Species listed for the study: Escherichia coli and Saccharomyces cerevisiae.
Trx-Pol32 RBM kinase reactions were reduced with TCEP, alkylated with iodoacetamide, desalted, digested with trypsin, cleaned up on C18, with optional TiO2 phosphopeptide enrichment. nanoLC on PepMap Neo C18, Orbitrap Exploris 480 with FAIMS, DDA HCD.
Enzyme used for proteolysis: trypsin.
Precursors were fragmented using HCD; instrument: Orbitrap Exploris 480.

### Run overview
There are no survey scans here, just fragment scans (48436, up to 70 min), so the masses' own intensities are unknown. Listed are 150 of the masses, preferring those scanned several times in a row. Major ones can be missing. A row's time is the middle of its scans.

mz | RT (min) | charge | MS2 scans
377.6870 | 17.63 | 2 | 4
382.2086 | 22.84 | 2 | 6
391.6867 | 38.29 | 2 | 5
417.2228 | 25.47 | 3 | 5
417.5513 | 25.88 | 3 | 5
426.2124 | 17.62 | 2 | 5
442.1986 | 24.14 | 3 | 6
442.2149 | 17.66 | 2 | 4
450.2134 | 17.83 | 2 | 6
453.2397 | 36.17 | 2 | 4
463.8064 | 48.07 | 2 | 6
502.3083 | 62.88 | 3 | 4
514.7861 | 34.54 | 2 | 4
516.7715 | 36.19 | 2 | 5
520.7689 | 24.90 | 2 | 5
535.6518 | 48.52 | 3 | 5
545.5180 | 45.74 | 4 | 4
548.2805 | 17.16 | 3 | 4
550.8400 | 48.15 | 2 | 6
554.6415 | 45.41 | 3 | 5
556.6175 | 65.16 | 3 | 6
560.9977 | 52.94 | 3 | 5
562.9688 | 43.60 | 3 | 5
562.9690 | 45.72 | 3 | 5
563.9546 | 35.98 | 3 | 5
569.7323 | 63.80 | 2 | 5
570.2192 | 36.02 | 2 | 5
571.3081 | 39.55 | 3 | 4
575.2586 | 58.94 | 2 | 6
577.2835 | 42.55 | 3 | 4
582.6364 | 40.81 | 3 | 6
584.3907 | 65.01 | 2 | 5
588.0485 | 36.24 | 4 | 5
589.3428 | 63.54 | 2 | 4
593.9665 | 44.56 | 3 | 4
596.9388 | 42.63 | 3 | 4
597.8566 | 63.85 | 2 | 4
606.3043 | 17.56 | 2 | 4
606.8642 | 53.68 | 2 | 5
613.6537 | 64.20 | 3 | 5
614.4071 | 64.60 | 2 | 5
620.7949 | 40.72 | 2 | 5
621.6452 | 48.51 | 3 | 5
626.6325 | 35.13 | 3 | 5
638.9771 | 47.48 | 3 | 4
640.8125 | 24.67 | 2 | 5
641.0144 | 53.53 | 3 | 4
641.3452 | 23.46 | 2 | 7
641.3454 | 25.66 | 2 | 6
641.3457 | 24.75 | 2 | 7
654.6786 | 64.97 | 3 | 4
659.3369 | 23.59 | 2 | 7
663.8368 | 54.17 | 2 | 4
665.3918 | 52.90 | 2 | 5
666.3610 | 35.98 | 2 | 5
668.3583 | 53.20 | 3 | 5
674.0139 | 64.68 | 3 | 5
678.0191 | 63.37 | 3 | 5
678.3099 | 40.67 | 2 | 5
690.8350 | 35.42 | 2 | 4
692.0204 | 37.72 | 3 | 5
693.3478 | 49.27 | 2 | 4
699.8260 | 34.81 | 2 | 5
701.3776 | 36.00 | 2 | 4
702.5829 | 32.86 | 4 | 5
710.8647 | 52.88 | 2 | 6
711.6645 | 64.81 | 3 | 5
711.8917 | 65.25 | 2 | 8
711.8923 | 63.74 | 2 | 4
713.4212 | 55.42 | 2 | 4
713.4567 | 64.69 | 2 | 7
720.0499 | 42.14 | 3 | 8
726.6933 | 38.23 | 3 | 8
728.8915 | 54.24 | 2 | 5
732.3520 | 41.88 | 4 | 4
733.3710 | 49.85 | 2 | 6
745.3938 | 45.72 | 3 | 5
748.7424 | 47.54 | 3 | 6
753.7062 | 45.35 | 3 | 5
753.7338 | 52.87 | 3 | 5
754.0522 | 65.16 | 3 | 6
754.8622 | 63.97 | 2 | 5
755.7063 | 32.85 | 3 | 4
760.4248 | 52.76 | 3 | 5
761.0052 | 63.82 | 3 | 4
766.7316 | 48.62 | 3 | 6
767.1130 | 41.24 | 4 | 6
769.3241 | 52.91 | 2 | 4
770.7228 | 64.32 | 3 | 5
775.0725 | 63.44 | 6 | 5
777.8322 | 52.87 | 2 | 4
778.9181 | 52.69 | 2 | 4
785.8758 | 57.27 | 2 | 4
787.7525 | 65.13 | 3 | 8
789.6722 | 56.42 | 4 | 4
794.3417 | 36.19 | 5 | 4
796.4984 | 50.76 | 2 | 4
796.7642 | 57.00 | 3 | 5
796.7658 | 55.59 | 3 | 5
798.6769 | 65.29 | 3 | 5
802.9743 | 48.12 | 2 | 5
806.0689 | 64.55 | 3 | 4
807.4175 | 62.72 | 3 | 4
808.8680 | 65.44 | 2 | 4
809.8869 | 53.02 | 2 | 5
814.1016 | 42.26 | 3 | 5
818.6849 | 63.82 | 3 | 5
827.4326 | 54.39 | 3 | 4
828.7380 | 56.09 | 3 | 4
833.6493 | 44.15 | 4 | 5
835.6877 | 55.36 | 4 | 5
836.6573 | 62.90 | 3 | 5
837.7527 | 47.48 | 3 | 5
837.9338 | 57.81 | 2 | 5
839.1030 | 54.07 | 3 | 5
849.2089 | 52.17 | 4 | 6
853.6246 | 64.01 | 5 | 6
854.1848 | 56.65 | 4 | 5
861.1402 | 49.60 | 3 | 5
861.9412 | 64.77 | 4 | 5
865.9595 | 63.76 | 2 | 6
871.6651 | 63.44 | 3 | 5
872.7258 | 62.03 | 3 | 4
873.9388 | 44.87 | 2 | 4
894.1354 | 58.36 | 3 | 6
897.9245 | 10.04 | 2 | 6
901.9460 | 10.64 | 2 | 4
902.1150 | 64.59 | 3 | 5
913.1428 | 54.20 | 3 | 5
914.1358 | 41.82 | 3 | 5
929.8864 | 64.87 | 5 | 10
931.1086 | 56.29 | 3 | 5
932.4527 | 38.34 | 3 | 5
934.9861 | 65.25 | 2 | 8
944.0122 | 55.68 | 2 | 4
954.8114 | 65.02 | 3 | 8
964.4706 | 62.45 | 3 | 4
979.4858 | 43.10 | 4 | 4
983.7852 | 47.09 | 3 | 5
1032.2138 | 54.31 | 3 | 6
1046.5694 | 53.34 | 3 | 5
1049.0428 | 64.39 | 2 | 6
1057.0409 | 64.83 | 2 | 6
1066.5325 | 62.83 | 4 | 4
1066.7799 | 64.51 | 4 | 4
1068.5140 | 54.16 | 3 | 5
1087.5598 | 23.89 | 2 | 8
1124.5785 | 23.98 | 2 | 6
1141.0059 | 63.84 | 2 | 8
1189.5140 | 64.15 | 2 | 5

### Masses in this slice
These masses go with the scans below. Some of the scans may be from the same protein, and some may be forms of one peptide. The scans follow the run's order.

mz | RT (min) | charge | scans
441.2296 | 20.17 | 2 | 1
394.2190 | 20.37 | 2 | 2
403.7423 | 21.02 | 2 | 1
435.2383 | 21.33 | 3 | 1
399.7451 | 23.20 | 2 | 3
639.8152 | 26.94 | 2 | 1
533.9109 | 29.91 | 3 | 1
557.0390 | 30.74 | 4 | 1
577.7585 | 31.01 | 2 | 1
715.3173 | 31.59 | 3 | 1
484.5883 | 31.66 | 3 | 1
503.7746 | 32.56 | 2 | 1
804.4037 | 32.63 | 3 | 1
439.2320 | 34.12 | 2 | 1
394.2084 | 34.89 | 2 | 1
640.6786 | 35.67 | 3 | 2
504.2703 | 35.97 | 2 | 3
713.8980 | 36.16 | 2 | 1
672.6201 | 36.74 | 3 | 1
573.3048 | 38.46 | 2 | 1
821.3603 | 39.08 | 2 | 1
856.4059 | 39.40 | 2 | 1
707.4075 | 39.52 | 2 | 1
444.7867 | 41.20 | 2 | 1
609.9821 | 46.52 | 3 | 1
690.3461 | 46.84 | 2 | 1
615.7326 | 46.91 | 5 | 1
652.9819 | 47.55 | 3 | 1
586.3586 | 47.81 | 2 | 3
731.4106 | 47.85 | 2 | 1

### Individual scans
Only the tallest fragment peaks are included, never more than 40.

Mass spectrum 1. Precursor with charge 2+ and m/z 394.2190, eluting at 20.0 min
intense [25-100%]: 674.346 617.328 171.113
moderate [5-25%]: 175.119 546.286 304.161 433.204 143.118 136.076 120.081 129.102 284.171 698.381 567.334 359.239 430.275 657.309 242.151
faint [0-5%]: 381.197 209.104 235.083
Possible identities:
#1 LGALEER, almost certain, 99%
Marked peaks: 175.119 (y1); 304.161 (y2); 433.204 (y3); 546.286 (y4); 617.328 (y5); 674.346 (y6); 171.113 (b2); 242.151 (b3); 143.118 (a2)

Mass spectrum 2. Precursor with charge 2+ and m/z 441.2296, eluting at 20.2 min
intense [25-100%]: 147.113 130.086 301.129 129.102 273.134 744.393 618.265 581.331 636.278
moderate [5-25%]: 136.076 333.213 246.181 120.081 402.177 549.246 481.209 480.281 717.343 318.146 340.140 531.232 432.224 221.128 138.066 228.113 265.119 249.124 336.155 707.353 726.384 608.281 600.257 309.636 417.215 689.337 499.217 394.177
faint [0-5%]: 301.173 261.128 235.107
Possible identities:
#1 HYTFSVK, almost certain, 99%
Marked peaks: 147.113 (y1); 246.181 (y2); 333.213 (y3); 480.281 (y4); 581.331 (y5); 744.393 (y6); 301.129 (b2); 402.177 (b3); 549.246 (b4); 636.278 (b5); 129.102 (y1-18); 130.086 (y1-17); 726.384 (y6-18); 531.232 (b4-18); 618.265 (b5-18); 309.636 (b5-18^2+); 717.343 (b6-18); 273.134 (a2); 608.281 (a5); 432.224 (precursor-18^2+); 221.128 (TF-28 internal); 235.107 (FS internal); 249.124 (TF internal); 265.119 (YT internal); 318.146 (TFS-18 internal); 336.155 (TFS internal); 499.217 (YTFS internal); 120.081 (F immonium); 136.076 (Y immonium)

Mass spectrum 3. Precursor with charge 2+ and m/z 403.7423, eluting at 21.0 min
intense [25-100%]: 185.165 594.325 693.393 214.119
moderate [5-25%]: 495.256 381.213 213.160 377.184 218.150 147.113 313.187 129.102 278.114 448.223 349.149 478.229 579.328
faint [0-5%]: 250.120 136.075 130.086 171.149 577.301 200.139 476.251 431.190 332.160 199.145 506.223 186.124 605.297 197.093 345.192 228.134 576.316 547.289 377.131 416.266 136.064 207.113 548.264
Possible identities:
#1 IVVNYAK, almost certain, 99%
Marked peaks: 147.113 (y1); 218.150 (y2); 381.213 (y3); 495.256 (y4); 594.325 (y5); 693.393 (y6); 213.160 (b2); 129.102 (y1-18); 130.086 (y1-17); 200.139 (y2-18); 478.229 (y4-17); 577.301 (y5-17); 185.165 (a2); 171.149 (VV-28 internal); 186.124 (VN-28 internal); 199.145 (VV internal); 214.119 (VN internal); 250.120 (NY-28 internal); 278.114 (NY internal); 313.187 (VVN internal); 349.149 (NYA internal); 377.184 (VNY internal); 448.223 (VNYA internal); 476.251 (VVNY internal); 136.075 (Y immonium)

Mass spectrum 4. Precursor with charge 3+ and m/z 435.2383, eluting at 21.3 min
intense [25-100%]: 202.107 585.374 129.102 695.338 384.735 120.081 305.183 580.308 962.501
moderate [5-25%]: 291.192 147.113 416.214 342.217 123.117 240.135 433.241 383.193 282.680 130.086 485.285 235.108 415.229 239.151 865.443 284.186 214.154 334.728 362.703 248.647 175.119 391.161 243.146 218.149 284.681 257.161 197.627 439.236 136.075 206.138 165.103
Possible identities:
#1 AK(+14.02)QPGLDFQSAK, highly likely, 85%
#2 something unlisted, less likely, 15%
Marked peaks: 147.113 (y1); 218.149 (y2); 305.183 (y3); 433.241 (y4); 580.308 (y5); 695.338 (y6); 865.443 (y8); 962.501 (y9); 214.154 (b2); 342.217 (b3); 248.647 (b5^2+); 362.703 (b7^2+); 129.102 (y1-18); 130.086 (y1-17); 415.229 (y4-18); 416.214 (y4-17); 240.135 (b5-17^2+); 383.193 (PGLD internal); 391.161 (DFQ internal); 120.081 (F immonium)

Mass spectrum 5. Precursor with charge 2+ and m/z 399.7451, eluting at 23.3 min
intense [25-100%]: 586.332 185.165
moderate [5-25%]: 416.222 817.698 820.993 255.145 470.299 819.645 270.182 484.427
Possible identities:
#1 VIGIGSPR, highly likely, 90%
Marked peaks: 416.222 (y4); 586.332 (y6); 270.182 (b3); 255.145 (y2-17); 185.165 (a2)

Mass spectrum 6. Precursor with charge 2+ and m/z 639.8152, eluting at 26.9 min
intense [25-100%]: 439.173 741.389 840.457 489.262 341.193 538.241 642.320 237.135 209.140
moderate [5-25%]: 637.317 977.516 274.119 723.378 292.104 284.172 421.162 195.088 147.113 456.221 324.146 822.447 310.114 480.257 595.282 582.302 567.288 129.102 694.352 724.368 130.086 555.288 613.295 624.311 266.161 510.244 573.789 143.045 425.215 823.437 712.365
Possible identities:
#1 DWHVVSVDGHK, almost certain, 99%
Marked peaks: 147.113 (y1); 284.172 (y2); 341.193 (y3); 456.221 (y4); 555.288 (y5); 642.320 (y6); 741.389 (y7); 840.457 (y8); 977.516 (y9); 489.262 (y9^2+); 582.302 (y10^2+); 439.173 (b3); 538.241 (b4); 129.102 (y1-18); 130.086 (y1-17); 266.161 (y2-18); 624.311 (y6-18); 723.378 (y7-18); 724.368 (y7-17); 822.447 (y8-18); 823.437 (y8-17); 480.257 (y9-18^2+); 573.789 (y10-17^2+); 421.162 (b3-18); 274.119 (a2); 510.244 (a4); 195.088 (GH internal); 209.140 (HV-28 internal); 237.135 (HV internal); 310.114 (DGH internal); 324.146 (WH internal)

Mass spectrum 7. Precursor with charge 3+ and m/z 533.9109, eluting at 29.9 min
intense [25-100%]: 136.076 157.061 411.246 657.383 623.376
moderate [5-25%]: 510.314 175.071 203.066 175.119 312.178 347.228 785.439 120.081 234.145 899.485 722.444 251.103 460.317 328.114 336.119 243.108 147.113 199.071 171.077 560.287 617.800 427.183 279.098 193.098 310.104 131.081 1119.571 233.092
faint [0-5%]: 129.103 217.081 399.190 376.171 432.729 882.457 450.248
Possible identities:
#1 SDYDGYNQFVVHR, almost certain, 99%
Marked peaks: 175.119 (y1); 312.178 (y2); 411.246 (y3); 510.314 (y4); 657.383 (y5); 785.439 (y6); 899.485 (y7); 450.248 (y7^2+); 1119.571 (y9); 560.287 (y9^2+); 617.800 (y10^2+); 203.066 (b2); 882.457 (y7-17); 175.071 (a2); 243.108 (NQ internal); 251.103 (DY-28 internal); 279.098 (DY internal); 336.119 (YDG internal); 120.081 (F immonium); 136.076 (Y immonium)

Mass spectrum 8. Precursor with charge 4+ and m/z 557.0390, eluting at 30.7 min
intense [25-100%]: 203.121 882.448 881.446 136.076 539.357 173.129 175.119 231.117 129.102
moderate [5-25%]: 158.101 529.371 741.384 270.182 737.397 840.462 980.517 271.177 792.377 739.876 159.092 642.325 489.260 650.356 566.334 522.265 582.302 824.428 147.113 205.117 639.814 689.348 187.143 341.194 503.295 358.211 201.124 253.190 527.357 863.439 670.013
Compared with scan 6, this peptide measures about 946.51 Da heavier. Recurring here: that scan's y1, y3, y6, y7, y8, y9^2+ and y10^2+.
Possible identities:
#1 SLKPGTYTVDWHVVSVDGHK, almost certain, 99%
Marked peaks: 147.113 (y1); 341.194 (y3); 642.325 (y6); 741.384 (y7); 840.462 (y8); 489.260 (y9^2+); 582.302 (y10^2+); 639.814 (y11^2+); 689.348 (y12^2+); 739.876 (y13^2+); 201.124 (b2); 129.102 (y1-18); 566.334 (b6-18); 173.129 (a2); 136.076 (Y immonium); 159.092 (W immonium)

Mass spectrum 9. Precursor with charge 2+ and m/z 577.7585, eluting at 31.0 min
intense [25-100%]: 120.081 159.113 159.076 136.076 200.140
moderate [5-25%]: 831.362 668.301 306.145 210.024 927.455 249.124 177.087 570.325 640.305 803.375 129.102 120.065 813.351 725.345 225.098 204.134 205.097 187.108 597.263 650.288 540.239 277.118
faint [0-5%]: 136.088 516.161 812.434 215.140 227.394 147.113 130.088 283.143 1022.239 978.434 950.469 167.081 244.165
Possible identities:
#1 HSSIDGAYFGT, almost certain, 99%
Marked peaks: 120.065 (y1); 177.087 (y2); 225.098 (b2); 540.239 (b5); 597.263 (b6); 668.301 (b7); 831.362 (b8); 978.434 (b9); 159.076 (y2-18); 306.145 (y3-18); 650.288 (b7-18); 813.351 (b8-18); 640.305 (a7); 205.097 (FG internal); 120.081 (F immonium); 136.076 (Y immonium)

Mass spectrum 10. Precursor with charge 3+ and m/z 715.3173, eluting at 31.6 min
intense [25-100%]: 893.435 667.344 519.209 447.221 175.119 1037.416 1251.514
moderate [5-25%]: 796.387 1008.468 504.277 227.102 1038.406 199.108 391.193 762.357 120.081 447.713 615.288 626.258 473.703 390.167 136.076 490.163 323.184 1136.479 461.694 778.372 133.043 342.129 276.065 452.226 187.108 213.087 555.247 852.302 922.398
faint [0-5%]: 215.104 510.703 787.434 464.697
Possible identities:
#1 KGHEYFC(+57.02)DVDPEYITDR, almost certain, 99%
Marked peaks: 175.119 (y1); 391.193 (y3); 504.277 (y4); 667.344 (y5); 796.387 (y6); 893.435 (y7); 447.221 (y7^2+); 1008.468 (y8); 323.184 (b3); 452.226 (b4); 615.288 (b5); 762.357 (b6); 922.398 (b7); 461.694 (b7^2+); 1037.416 (b8); 519.209 (b8^2+); 1136.479 (b9); 1251.514 (b10); 626.258 (b10^2+); 778.372 (y6-18); 510.703 (b8-17^2+); 187.108 (DV-28 internal); 199.108 (PE-28 internal); 213.087 (DP internal); 215.104 (DV internal); 227.102 (PE internal); 276.065 (C(+57.02)D internal); 342.129 (DPE internal); 390.167 (PEY internal); 490.163 (C(+57.02)DVD internal); 120.081 (F immonium); 133.043 (C(cam) immonium); 136.076 (Y immonium)

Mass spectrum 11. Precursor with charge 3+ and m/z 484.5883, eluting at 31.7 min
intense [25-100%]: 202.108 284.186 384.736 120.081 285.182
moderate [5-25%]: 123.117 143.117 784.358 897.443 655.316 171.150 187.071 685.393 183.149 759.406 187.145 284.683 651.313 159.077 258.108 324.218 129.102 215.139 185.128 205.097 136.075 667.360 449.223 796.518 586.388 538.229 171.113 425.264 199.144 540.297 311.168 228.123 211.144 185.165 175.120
Possible identities:
#1 ADAVVVLEN(+0.98)DLHR, almost certain, 98%
Marked peaks: 175.120 (y1); 425.264 (y3); 540.297 (y4); 655.316 (y5); 784.358 (y6); 897.443 (y7); 449.223 (y7^2+); 187.071 (b2); 258.108 (b3); 159.077 (a2)

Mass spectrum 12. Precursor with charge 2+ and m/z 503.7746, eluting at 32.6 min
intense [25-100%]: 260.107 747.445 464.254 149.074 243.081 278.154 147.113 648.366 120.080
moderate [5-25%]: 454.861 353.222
Possible identities:
#1 MQVALSVMK, almost certain, 99%
Marked peaks: 147.113 (y1); 278.154 (y2); 464.254 (y4); 747.445 (y7); 260.107 (b2); 243.081 (b2-17)

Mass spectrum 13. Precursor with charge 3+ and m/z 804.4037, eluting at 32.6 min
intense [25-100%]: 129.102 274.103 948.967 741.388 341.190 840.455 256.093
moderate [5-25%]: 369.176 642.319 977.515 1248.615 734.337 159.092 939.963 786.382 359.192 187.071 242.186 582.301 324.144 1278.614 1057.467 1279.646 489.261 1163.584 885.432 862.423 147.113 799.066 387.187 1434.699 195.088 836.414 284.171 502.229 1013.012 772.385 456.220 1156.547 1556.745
Relative to scan 8, the neutral mass is about 186.06 Da heavier. The peaks in common include scan 8's y1, y3, y6, y7, y8, y9^2+ and y10^2+. Moved by the same mass: that scan's b2 to 387.187 (b4 here).
Possible identities:
#1 ADSLKPGTYTVDWHVVSVDGHK, almost certain, 99%
Marked peaks: 147.113 (y1); 284.171 (y2); 341.190 (y3); 456.220 (y4); 642.319 (y6); 741.388 (y7); 840.455 (y8); 977.515 (y9); 489.261 (y9^2+); 1163.584 (y10); 582.301 (y10^2+); 1278.614 (y11); 948.967 (y17^2+); 1013.012 (y18^2+); 187.071 (b2); 274.103 (b3); 387.187 (b4); 1248.615 (b12); 1434.699 (b13); 786.382 (b14^2+); 129.102 (y1-18); 939.963 (y17-18^2+); 256.093 (b3-18); 369.176 (b4-18); 359.192 (a4); 195.088 (GH internal); 242.186 (LK internal); 324.144 (WH internal); 502.229 (TVDW internal); 159.092 (W immonium)

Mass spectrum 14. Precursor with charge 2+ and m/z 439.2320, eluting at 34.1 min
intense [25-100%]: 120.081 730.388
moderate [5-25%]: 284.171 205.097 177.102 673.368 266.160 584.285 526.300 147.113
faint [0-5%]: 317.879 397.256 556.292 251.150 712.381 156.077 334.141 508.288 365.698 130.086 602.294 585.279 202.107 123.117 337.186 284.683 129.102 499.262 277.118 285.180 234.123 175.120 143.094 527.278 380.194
Possible identities:
#1 FGFELHK, almost certain, 99%
Marked peaks: 147.113 (y1); 284.171 (y2); 397.256 (y3); 526.300 (y4); 673.368 (y5); 337.186 (y5^2+); 730.388 (y6); 365.698 (y6^2+); 205.097 (b2); 129.102 (y1-18); 130.086 (y1-17); 266.160 (y2-18); 508.288 (y4-18); 712.381 (y6-18); 177.102 (a2); 251.150 (LH internal); 277.118 (FE internal); 334.141 (GFE internal); 380.194 (ELH internal); 120.081 (F immonium)

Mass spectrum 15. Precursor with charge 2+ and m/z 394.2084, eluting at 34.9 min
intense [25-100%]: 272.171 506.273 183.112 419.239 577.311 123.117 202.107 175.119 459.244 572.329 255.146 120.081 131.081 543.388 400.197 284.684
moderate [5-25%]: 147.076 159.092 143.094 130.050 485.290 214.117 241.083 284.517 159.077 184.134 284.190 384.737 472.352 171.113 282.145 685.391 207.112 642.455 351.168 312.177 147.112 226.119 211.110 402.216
Possible identities:
#1 (-17.03)-QVASFPR, almost certain, 99%
Marked peaks: 175.119 (y1); 272.171 (y2); 419.239 (y3); 506.273 (y4); 577.311 (y5); 211.110 (b2); 282.145 (b3); 255.146 (y2-17); 402.216 (y3-17); 351.168 (b4-18); 183.112 (a2); 131.081 (AS-28 internal); 159.077 (AS internal); 171.113 (VA internal); 120.081 (F immonium)

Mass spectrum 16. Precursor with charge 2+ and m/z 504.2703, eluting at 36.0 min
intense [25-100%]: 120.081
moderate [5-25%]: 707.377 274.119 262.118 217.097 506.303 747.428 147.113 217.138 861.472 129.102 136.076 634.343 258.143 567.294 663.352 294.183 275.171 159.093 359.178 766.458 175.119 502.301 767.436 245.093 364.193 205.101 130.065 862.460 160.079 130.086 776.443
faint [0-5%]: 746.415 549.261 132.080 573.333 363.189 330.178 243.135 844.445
Possible identities:
#1 FNLMNLQK, highly likely, 95%
Marked peaks: 147.113 (y1); 275.171 (y2); 502.301 (y4); 746.415 (y6); 262.118 (b2); 129.102 (y1-18); 130.086 (y1-17); 258.143 (y2-17); 243.135 (y4-17^2+); 245.093 (b2-17); 120.081 (F immonium)

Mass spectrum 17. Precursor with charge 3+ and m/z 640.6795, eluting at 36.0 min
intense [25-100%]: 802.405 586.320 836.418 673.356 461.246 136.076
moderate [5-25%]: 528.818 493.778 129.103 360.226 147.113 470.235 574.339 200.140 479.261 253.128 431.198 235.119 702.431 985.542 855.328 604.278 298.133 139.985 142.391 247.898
Possible identities:
#1 (-17.03)-QLVHLKPADVYSPEAAAK, almost certain, 99%
Marked peaks: 147.113 (y1); 360.226 (y4); 586.320 (y6); 673.356 (y7); 836.418 (y8); 461.246 (b4); 574.339 (b5); 702.431 (b6); 985.542 (b9); 129.103 (y1-18); 200.140 (y2-18); 136.076 (Y immonium)

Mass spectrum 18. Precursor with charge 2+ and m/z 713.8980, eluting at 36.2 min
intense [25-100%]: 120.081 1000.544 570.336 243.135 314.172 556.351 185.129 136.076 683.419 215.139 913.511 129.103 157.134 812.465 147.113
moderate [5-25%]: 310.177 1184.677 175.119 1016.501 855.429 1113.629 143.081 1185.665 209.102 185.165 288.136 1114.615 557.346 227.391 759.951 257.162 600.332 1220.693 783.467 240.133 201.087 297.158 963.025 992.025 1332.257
Possible identities:
#1 IEALSTEIPAQVR, almost certain, 99%
Marked peaks: 175.119 (y1); 570.336 (y5); 683.419 (y6); 812.465 (y7); 913.511 (y8); 1000.544 (y9); 1113.629 (y10); 1184.677 (y11); 243.135 (b2); 314.172 (b3); 257.162 (y2-17); 215.139 (a2); 157.134 (AL-28 internal); 185.129 (AL internal); 201.087 (EA internal); 297.158 (PAQ internal)

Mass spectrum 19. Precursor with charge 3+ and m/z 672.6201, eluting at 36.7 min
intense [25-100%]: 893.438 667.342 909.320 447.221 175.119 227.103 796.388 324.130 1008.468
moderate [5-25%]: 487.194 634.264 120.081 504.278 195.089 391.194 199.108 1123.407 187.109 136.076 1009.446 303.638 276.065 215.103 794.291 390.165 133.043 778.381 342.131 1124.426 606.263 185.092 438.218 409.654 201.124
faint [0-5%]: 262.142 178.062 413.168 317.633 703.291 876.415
Compared with scan 10, the neutral mass is about 128.09 Da lighter. Recurring here: scan 10's y1, y3, y4, y5, y6, y7, y7^2+ and y8. Moved by the same mass: that scan's b3 to 195.089 (b2 here), b4 to 324.130 (b3 here), b5 to 487.194 (b4 here), b6 to 634.264 (b5 here), b7 to 794.291 (b6 here).
Possible identities:
#1 GHEYFC(+57.02)DVDPEYITDR, almost certain, 99%
Marked peaks: 175.119 (y1); 391.194 (y3); 504.278 (y4); 667.342 (y5); 796.388 (y6); 893.438 (y7); 447.221 (y7^2+); 1008.468 (y8); 195.089 (b2); 324.130 (b3); 487.194 (b4); 634.264 (b5); 317.633 (b5^2+); 794.291 (b6); 909.320 (b7); 1123.407 (b9); 778.381 (y6-18); 876.415 (y7-17); 438.218 (y7-18^2+); 187.109 (DV-28 internal); 199.108 (PE-28 internal); 215.103 (DV internal); 227.103 (PE internal); 276.065 (C(+57.02)D internal); 342.131 (DPE internal); 390.165 (PEY internal); 120.081 (F immonium); 133.043 (C(cam) immonium); 136.076 (Y immonium)

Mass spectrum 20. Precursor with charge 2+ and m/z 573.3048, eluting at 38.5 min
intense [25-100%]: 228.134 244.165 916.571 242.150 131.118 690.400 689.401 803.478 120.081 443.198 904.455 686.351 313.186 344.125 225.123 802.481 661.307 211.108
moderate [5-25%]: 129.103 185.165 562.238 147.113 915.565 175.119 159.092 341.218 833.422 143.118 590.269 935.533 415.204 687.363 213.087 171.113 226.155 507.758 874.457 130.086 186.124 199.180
Possible identities:
#1 LQAFPDMVPK, almost certain, 99%
Marked peaks: 147.113 (y1); 244.165 (y2); 686.351 (y6); 833.422 (y7); 904.455 (y8); 242.150 (b2); 313.186 (b3); 129.103 (y1-18); 130.086 (y1-17); 226.155 (y2-18); 507.758 (y9-18^2+); 225.123 (b2-17); 344.125 (PDM internal); 443.198 (PDMV internal); 120.081 (F immonium)

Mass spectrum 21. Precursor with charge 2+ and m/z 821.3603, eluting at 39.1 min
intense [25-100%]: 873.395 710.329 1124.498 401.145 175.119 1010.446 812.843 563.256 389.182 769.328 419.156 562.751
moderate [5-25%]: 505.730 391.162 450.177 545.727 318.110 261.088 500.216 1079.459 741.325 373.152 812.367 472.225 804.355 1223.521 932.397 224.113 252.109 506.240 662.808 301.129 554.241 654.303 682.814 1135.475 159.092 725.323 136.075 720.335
Possible identities:
#1 YN(-17.03)GTVNHYFLC(+57.02)DR, more likely than not, 70%
#2 something unlisted, less likely, 30%
Marked peaks: 175.119 (y1); 450.177 (y3); 563.256 (y4); 710.329 (y5); 873.395 (y6); 1010.446 (y7); 505.730 (y7^2+); 1124.498 (y8); 562.751 (y8^2+); 662.808 (y10^2+); 261.088 (b2); 318.110 (b3); 419.156 (b4); 769.328 (b7); 932.397 (b8); 1079.459 (b9); 554.241 (y8-17^2+); 654.303 (y10-17^2+); 682.814 (y11-17^2+); 401.145 (b4-18); 500.216 (b5-18); 391.162 (a4); 812.843 (precursor-17^2+); 224.113 (NH-28 internal); 252.109 (NH internal); 301.129 (HY internal); 136.075 (Y immonium)

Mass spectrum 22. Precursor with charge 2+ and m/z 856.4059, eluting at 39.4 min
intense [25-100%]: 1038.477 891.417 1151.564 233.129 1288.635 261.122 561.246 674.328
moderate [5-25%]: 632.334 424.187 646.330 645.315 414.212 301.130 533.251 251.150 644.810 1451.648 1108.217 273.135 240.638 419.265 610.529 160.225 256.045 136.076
Possible identities:
#1 PYYHLFGSDELSQR, highly likely, 90%
Marked peaks: 632.334 (y5); 891.417 (y8); 1038.477 (y9); 1151.564 (y10); 1288.635 (y11); 644.810 (y11^2+); 261.122 (b2); 424.187 (b3); 561.246 (b4); 674.328 (b5); 233.129 (a2); 533.251 (a4); 646.330 (a5); 251.150 (HL internal); 273.135 (YH-28 internal); 301.130 (YH internal); 414.212 (YHL internal); 136.076 (Y immonium); 645.315 (y11^2+ isotope)

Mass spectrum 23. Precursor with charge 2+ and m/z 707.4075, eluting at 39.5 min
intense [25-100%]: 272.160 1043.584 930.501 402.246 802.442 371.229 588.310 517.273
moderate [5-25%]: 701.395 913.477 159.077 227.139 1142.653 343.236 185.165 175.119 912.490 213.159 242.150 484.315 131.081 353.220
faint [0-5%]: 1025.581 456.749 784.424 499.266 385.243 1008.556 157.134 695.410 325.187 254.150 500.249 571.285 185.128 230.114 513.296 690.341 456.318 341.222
Possible identities:
#1 SALVIQTLAN(+0.98)GAVR, almost certain, 99%
Marked peaks: 175.119 (y1); 402.246 (y4); 517.273 (y5); 588.310 (y6); 701.395 (y7); 802.442 (y8); 930.501 (y9); 1043.584 (y10); 1142.653 (y11); 159.077 (b2); 272.160 (b3); 371.229 (b4); 484.315 (b5); 500.249 (y5-17); 571.285 (y6-17); 784.424 (y8-18); 912.490 (y9-18); 913.477 (y9-17); 456.749 (y9-18^2+); 1025.581 (y10-18); 513.296 (y10-18^2+); 254.150 (b3-18); 353.220 (b4-18); 695.410 (b7-18); 131.081 (a2); 343.236 (a4); 456.318 (a5); 157.134 (AL-28 internal); 185.128 (AL internal); 185.165 (LV-28 internal); 213.159 (LV internal); 230.114 (QT internal); 242.150 (IQ internal)

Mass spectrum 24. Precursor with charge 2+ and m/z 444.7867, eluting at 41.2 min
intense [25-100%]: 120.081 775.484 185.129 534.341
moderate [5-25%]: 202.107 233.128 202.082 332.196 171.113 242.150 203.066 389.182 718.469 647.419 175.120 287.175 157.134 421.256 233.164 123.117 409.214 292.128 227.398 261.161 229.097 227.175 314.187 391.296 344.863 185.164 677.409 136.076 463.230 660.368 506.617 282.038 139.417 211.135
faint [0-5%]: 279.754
Possible identities:
#1 IGALIVFR, almost certain, 99%
Marked peaks: 175.120 (y1); 421.256 (y3); 534.341 (y4); 647.419 (y5); 718.469 (y6); 775.484 (y7); 171.113 (b2); 242.150 (b3); 157.134 (AL-28 internal); 185.129 (AL internal); 227.175 (LI internal); 120.081 (F immonium)

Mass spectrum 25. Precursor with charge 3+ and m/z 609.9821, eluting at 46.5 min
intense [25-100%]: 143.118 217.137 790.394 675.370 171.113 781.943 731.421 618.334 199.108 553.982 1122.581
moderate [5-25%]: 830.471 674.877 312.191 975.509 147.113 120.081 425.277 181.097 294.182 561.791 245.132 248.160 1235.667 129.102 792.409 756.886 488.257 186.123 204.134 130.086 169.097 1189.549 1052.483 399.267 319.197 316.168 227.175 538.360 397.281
Possible identities:
#1 MIAPILHEIADEYQGK, about even, 40%
#2 something unlisted, about even, 60%
Marked peaks: 147.113 (y1); 204.134 (y2); 1052.483 (y9); 1189.549 (y10); 756.886 (y13^2+); 792.409 (y14^2+); 245.132 (b2); 316.168 (b3); 129.102 (y1-18); 130.086 (y1-17); 186.123 (y2-18); 217.137 (a2)

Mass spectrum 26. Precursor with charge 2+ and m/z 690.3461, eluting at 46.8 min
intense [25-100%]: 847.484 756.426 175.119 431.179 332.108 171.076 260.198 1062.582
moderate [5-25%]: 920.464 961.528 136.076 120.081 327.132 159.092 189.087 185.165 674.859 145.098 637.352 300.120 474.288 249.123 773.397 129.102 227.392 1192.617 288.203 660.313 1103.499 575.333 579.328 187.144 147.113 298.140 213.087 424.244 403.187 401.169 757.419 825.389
Possible identities:
#1 STETNPLYWLR, highly likely, 90%
Marked peaks: 175.119 (y1); 288.203 (y2); 474.288 (y3); 637.352 (y4); 847.484 (y6); 424.244 (y6^2+); 961.528 (y7); 1062.582 (y8); 189.087 (b2); 171.076 (b2-18); 300.120 (b3-18); 401.169 (b4-18); 136.076 (Y immonium); 159.092 (W immonium)

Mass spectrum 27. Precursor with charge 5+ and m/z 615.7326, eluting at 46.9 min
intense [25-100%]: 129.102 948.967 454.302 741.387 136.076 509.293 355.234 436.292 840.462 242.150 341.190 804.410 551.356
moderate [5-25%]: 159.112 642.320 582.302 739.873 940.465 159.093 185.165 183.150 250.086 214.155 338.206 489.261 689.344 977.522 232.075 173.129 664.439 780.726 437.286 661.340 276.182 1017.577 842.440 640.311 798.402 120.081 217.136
Against scan 13, the neutral mass is about 663.44 Da heavier. Shared peaks include that scan's y3, y6, y7, y8, y9, y9^2+, y10^2+ and y17^2+.
Possible identities:
#1 QLIVPLADSLKPGTYTVDWHVVSVDGHK, almost certain, 99%
Marked peaks: 341.190 (y3); 642.320 (y6); 741.387 (y7); 840.462 (y8); 977.522 (y9); 489.261 (y9^2+); 582.302 (y10^2+); 689.344 (y12^2+); 739.873 (y13^2+); 948.967 (y17^2+); 780.726 (y21^3+); 804.410 (y22^3+); 242.150 (b2); 355.234 (b3); 454.302 (b4); 551.356 (b5); 664.439 (b6); 129.102 (y1-18); 338.206 (b3-17); 436.292 (b4-18); 214.155 (a2); 136.076 (Y immonium); 159.093 (W immonium)

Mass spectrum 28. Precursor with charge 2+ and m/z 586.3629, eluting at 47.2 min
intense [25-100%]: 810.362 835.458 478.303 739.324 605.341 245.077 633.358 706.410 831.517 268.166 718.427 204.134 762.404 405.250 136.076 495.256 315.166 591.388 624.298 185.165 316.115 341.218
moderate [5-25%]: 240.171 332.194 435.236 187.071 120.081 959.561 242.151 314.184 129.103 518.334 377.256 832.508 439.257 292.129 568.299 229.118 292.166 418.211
Possible identities:
#1 VLQLLGLPYR, almost certain, 99%
Marked peaks: 435.236 (y3); 605.341 (y5); 718.427 (y6); 831.517 (y7); 959.561 (y8); 341.218 (b3); 418.211 (y3-17); 185.165 (a2); 268.166 (GLP internal); 136.076 (Y immonium)

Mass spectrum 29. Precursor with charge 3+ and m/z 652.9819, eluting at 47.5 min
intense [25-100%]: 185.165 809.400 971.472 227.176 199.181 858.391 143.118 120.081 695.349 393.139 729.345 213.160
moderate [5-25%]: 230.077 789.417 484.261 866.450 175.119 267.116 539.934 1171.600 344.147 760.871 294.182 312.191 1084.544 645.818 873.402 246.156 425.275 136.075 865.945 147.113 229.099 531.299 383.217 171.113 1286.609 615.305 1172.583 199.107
Possible identities:
#1 IVDDLDDSILENMTHAR, almost certain, 99%
Marked peaks: 175.119 (y1); 246.156 (y2); 383.217 (y3); 484.261 (y4); 615.305 (y5); 729.345 (y6); 858.391 (y7); 971.472 (y8); 1084.544 (y9); 1171.600 (y10); 1286.609 (y11); 213.160 (b2); 185.165 (a2); 344.147 (DDL internal)

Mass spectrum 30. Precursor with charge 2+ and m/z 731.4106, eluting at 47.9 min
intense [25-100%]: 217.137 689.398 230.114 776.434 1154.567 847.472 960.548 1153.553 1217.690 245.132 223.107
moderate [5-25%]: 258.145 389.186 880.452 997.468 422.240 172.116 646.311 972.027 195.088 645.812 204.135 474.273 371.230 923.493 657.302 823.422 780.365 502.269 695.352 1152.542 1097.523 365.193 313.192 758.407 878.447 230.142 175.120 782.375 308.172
Possible identities:
#1 MISGILASPGIAFGK, almost certain, 99%
Marked peaks: 204.135 (y2); 422.240 (y4); 689.398 (y7); 776.434 (y8); 847.472 (y9); 960.548 (y10); 1217.690 (y13); 245.132 (b2); 389.186 (b4); 502.269 (b5); 217.137 (a2); 474.273 (a5); 258.145 (ISG internal); 371.230 (ISGI internal)

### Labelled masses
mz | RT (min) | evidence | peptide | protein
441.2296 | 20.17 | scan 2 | HYTFSVK | yobA
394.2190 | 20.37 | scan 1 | LGALEER | serS
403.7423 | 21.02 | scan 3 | IVVNYAK | secY
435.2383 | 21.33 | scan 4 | AK(+14.02)QPGLDFQSAK | secY
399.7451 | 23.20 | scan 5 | VIGIGSPR | nuoG
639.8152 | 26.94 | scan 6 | DWHVVSVDGHK | yobA
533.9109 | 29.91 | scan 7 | SDYDGYNQFVVHR | tolB
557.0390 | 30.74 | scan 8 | SLKPGTYTVDWHVVSVDGHK | yobA
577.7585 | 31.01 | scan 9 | HSSIDGAYFGT | CKB2
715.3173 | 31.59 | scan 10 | KGHEYFC(+57.02)DVDPEYITDR | CKB2
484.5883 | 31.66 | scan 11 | ADAVVVLEN(+0.98)DLHR | nuoG
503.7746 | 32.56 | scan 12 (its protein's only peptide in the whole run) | MQVALSVMK | lptG (rests on one peptide)
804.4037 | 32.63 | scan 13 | ADSLKPGTYTVDWHVVSVDGHK | yobA
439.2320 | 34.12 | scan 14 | FGFELHK | CKB2
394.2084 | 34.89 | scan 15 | (-17.03)-QVASFPR | tolB
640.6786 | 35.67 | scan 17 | (-17.03)-QLVHLKPADVYSPEAAAK | arcB
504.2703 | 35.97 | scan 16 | FNLMNLQK | CKB2
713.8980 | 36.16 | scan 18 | IEALSTEIPAQVR | qseG
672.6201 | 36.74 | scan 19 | GHEYFC(+57.02)DVDPEYITDR | CKB2
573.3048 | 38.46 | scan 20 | LQAFPDMVPK | CKB2
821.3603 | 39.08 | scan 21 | YN(-17.03)GTVNHYFLC(+57.02)DR (uncertain) | nuoG, if the peptide is right
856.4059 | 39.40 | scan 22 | PYYHLFGSDELSQR | nuoG
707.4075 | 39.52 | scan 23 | SALVIQTLAN(+0.98)GAVR | tolB
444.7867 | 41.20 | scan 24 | IGALIVFR | secY
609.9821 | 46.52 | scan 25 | MIAPILHEIADEYQGK (only a guess) | -
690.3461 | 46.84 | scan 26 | STETNPLYWLR | qseG
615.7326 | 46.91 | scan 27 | QLIVPLADSLKPGTYTVDWHVVSVDGHK | yobA
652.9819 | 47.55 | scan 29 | IVDDLDDSILENMTHAR | CKB2
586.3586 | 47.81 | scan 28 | VLQLLGLPYR | serS
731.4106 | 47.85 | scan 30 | MISGILASPGIAFGK | ptsI

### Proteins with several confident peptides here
- Scans 1 and 28: 2 peptides of Serine--tRNA ligase (serS, P0A8L3). These scans cover residues 30-36 and 315-324 of its 430 residues.
- Scans 2, 6, 8, 13 and 27: 5 peptides of Protein YobA (yobA, P0AA57). These scans cover residues 87-114 and 118-124 of its 124 residues.
- Scans 3, 4 and 24: 3 peptides of Protein translocase subunit SecY (secY, P0AGA4). These scans cover residues 2-13, 27-34 and 244-250 of its 443 residues.
- Scans 5, 11 and 22: 3 peptides of NADH-quinone oxidoreductase subunit G (nuoG, Q8XCX2). These scans cover residues 312-319, 561-573 and 814-827 of its 908 residues. Scan 21 may belong here too.
- Scans 7, 15 and 23: 3 peptides of Tol-Pal system protein TolB (tolB, P0A857). These scans cover residues 185-197 and 224-244 of its 430 residues.
- Scans 9, 10, 14, 16, 19, 20 and 29: 7 peptides of Casein kinase II subunit beta' (CKB2, P38930, Saccharomyces cerevisiae). These scans cover residues 46-70, 82-98, 181-191, 198-207 and 218-224 of its 258 residues.
- Scans 18 and 26: 2 peptides of Quorum-sensing regulator protein G (qseG, P0AD45). These scans cover residues 66-76 and 128-140 of its 237 residues.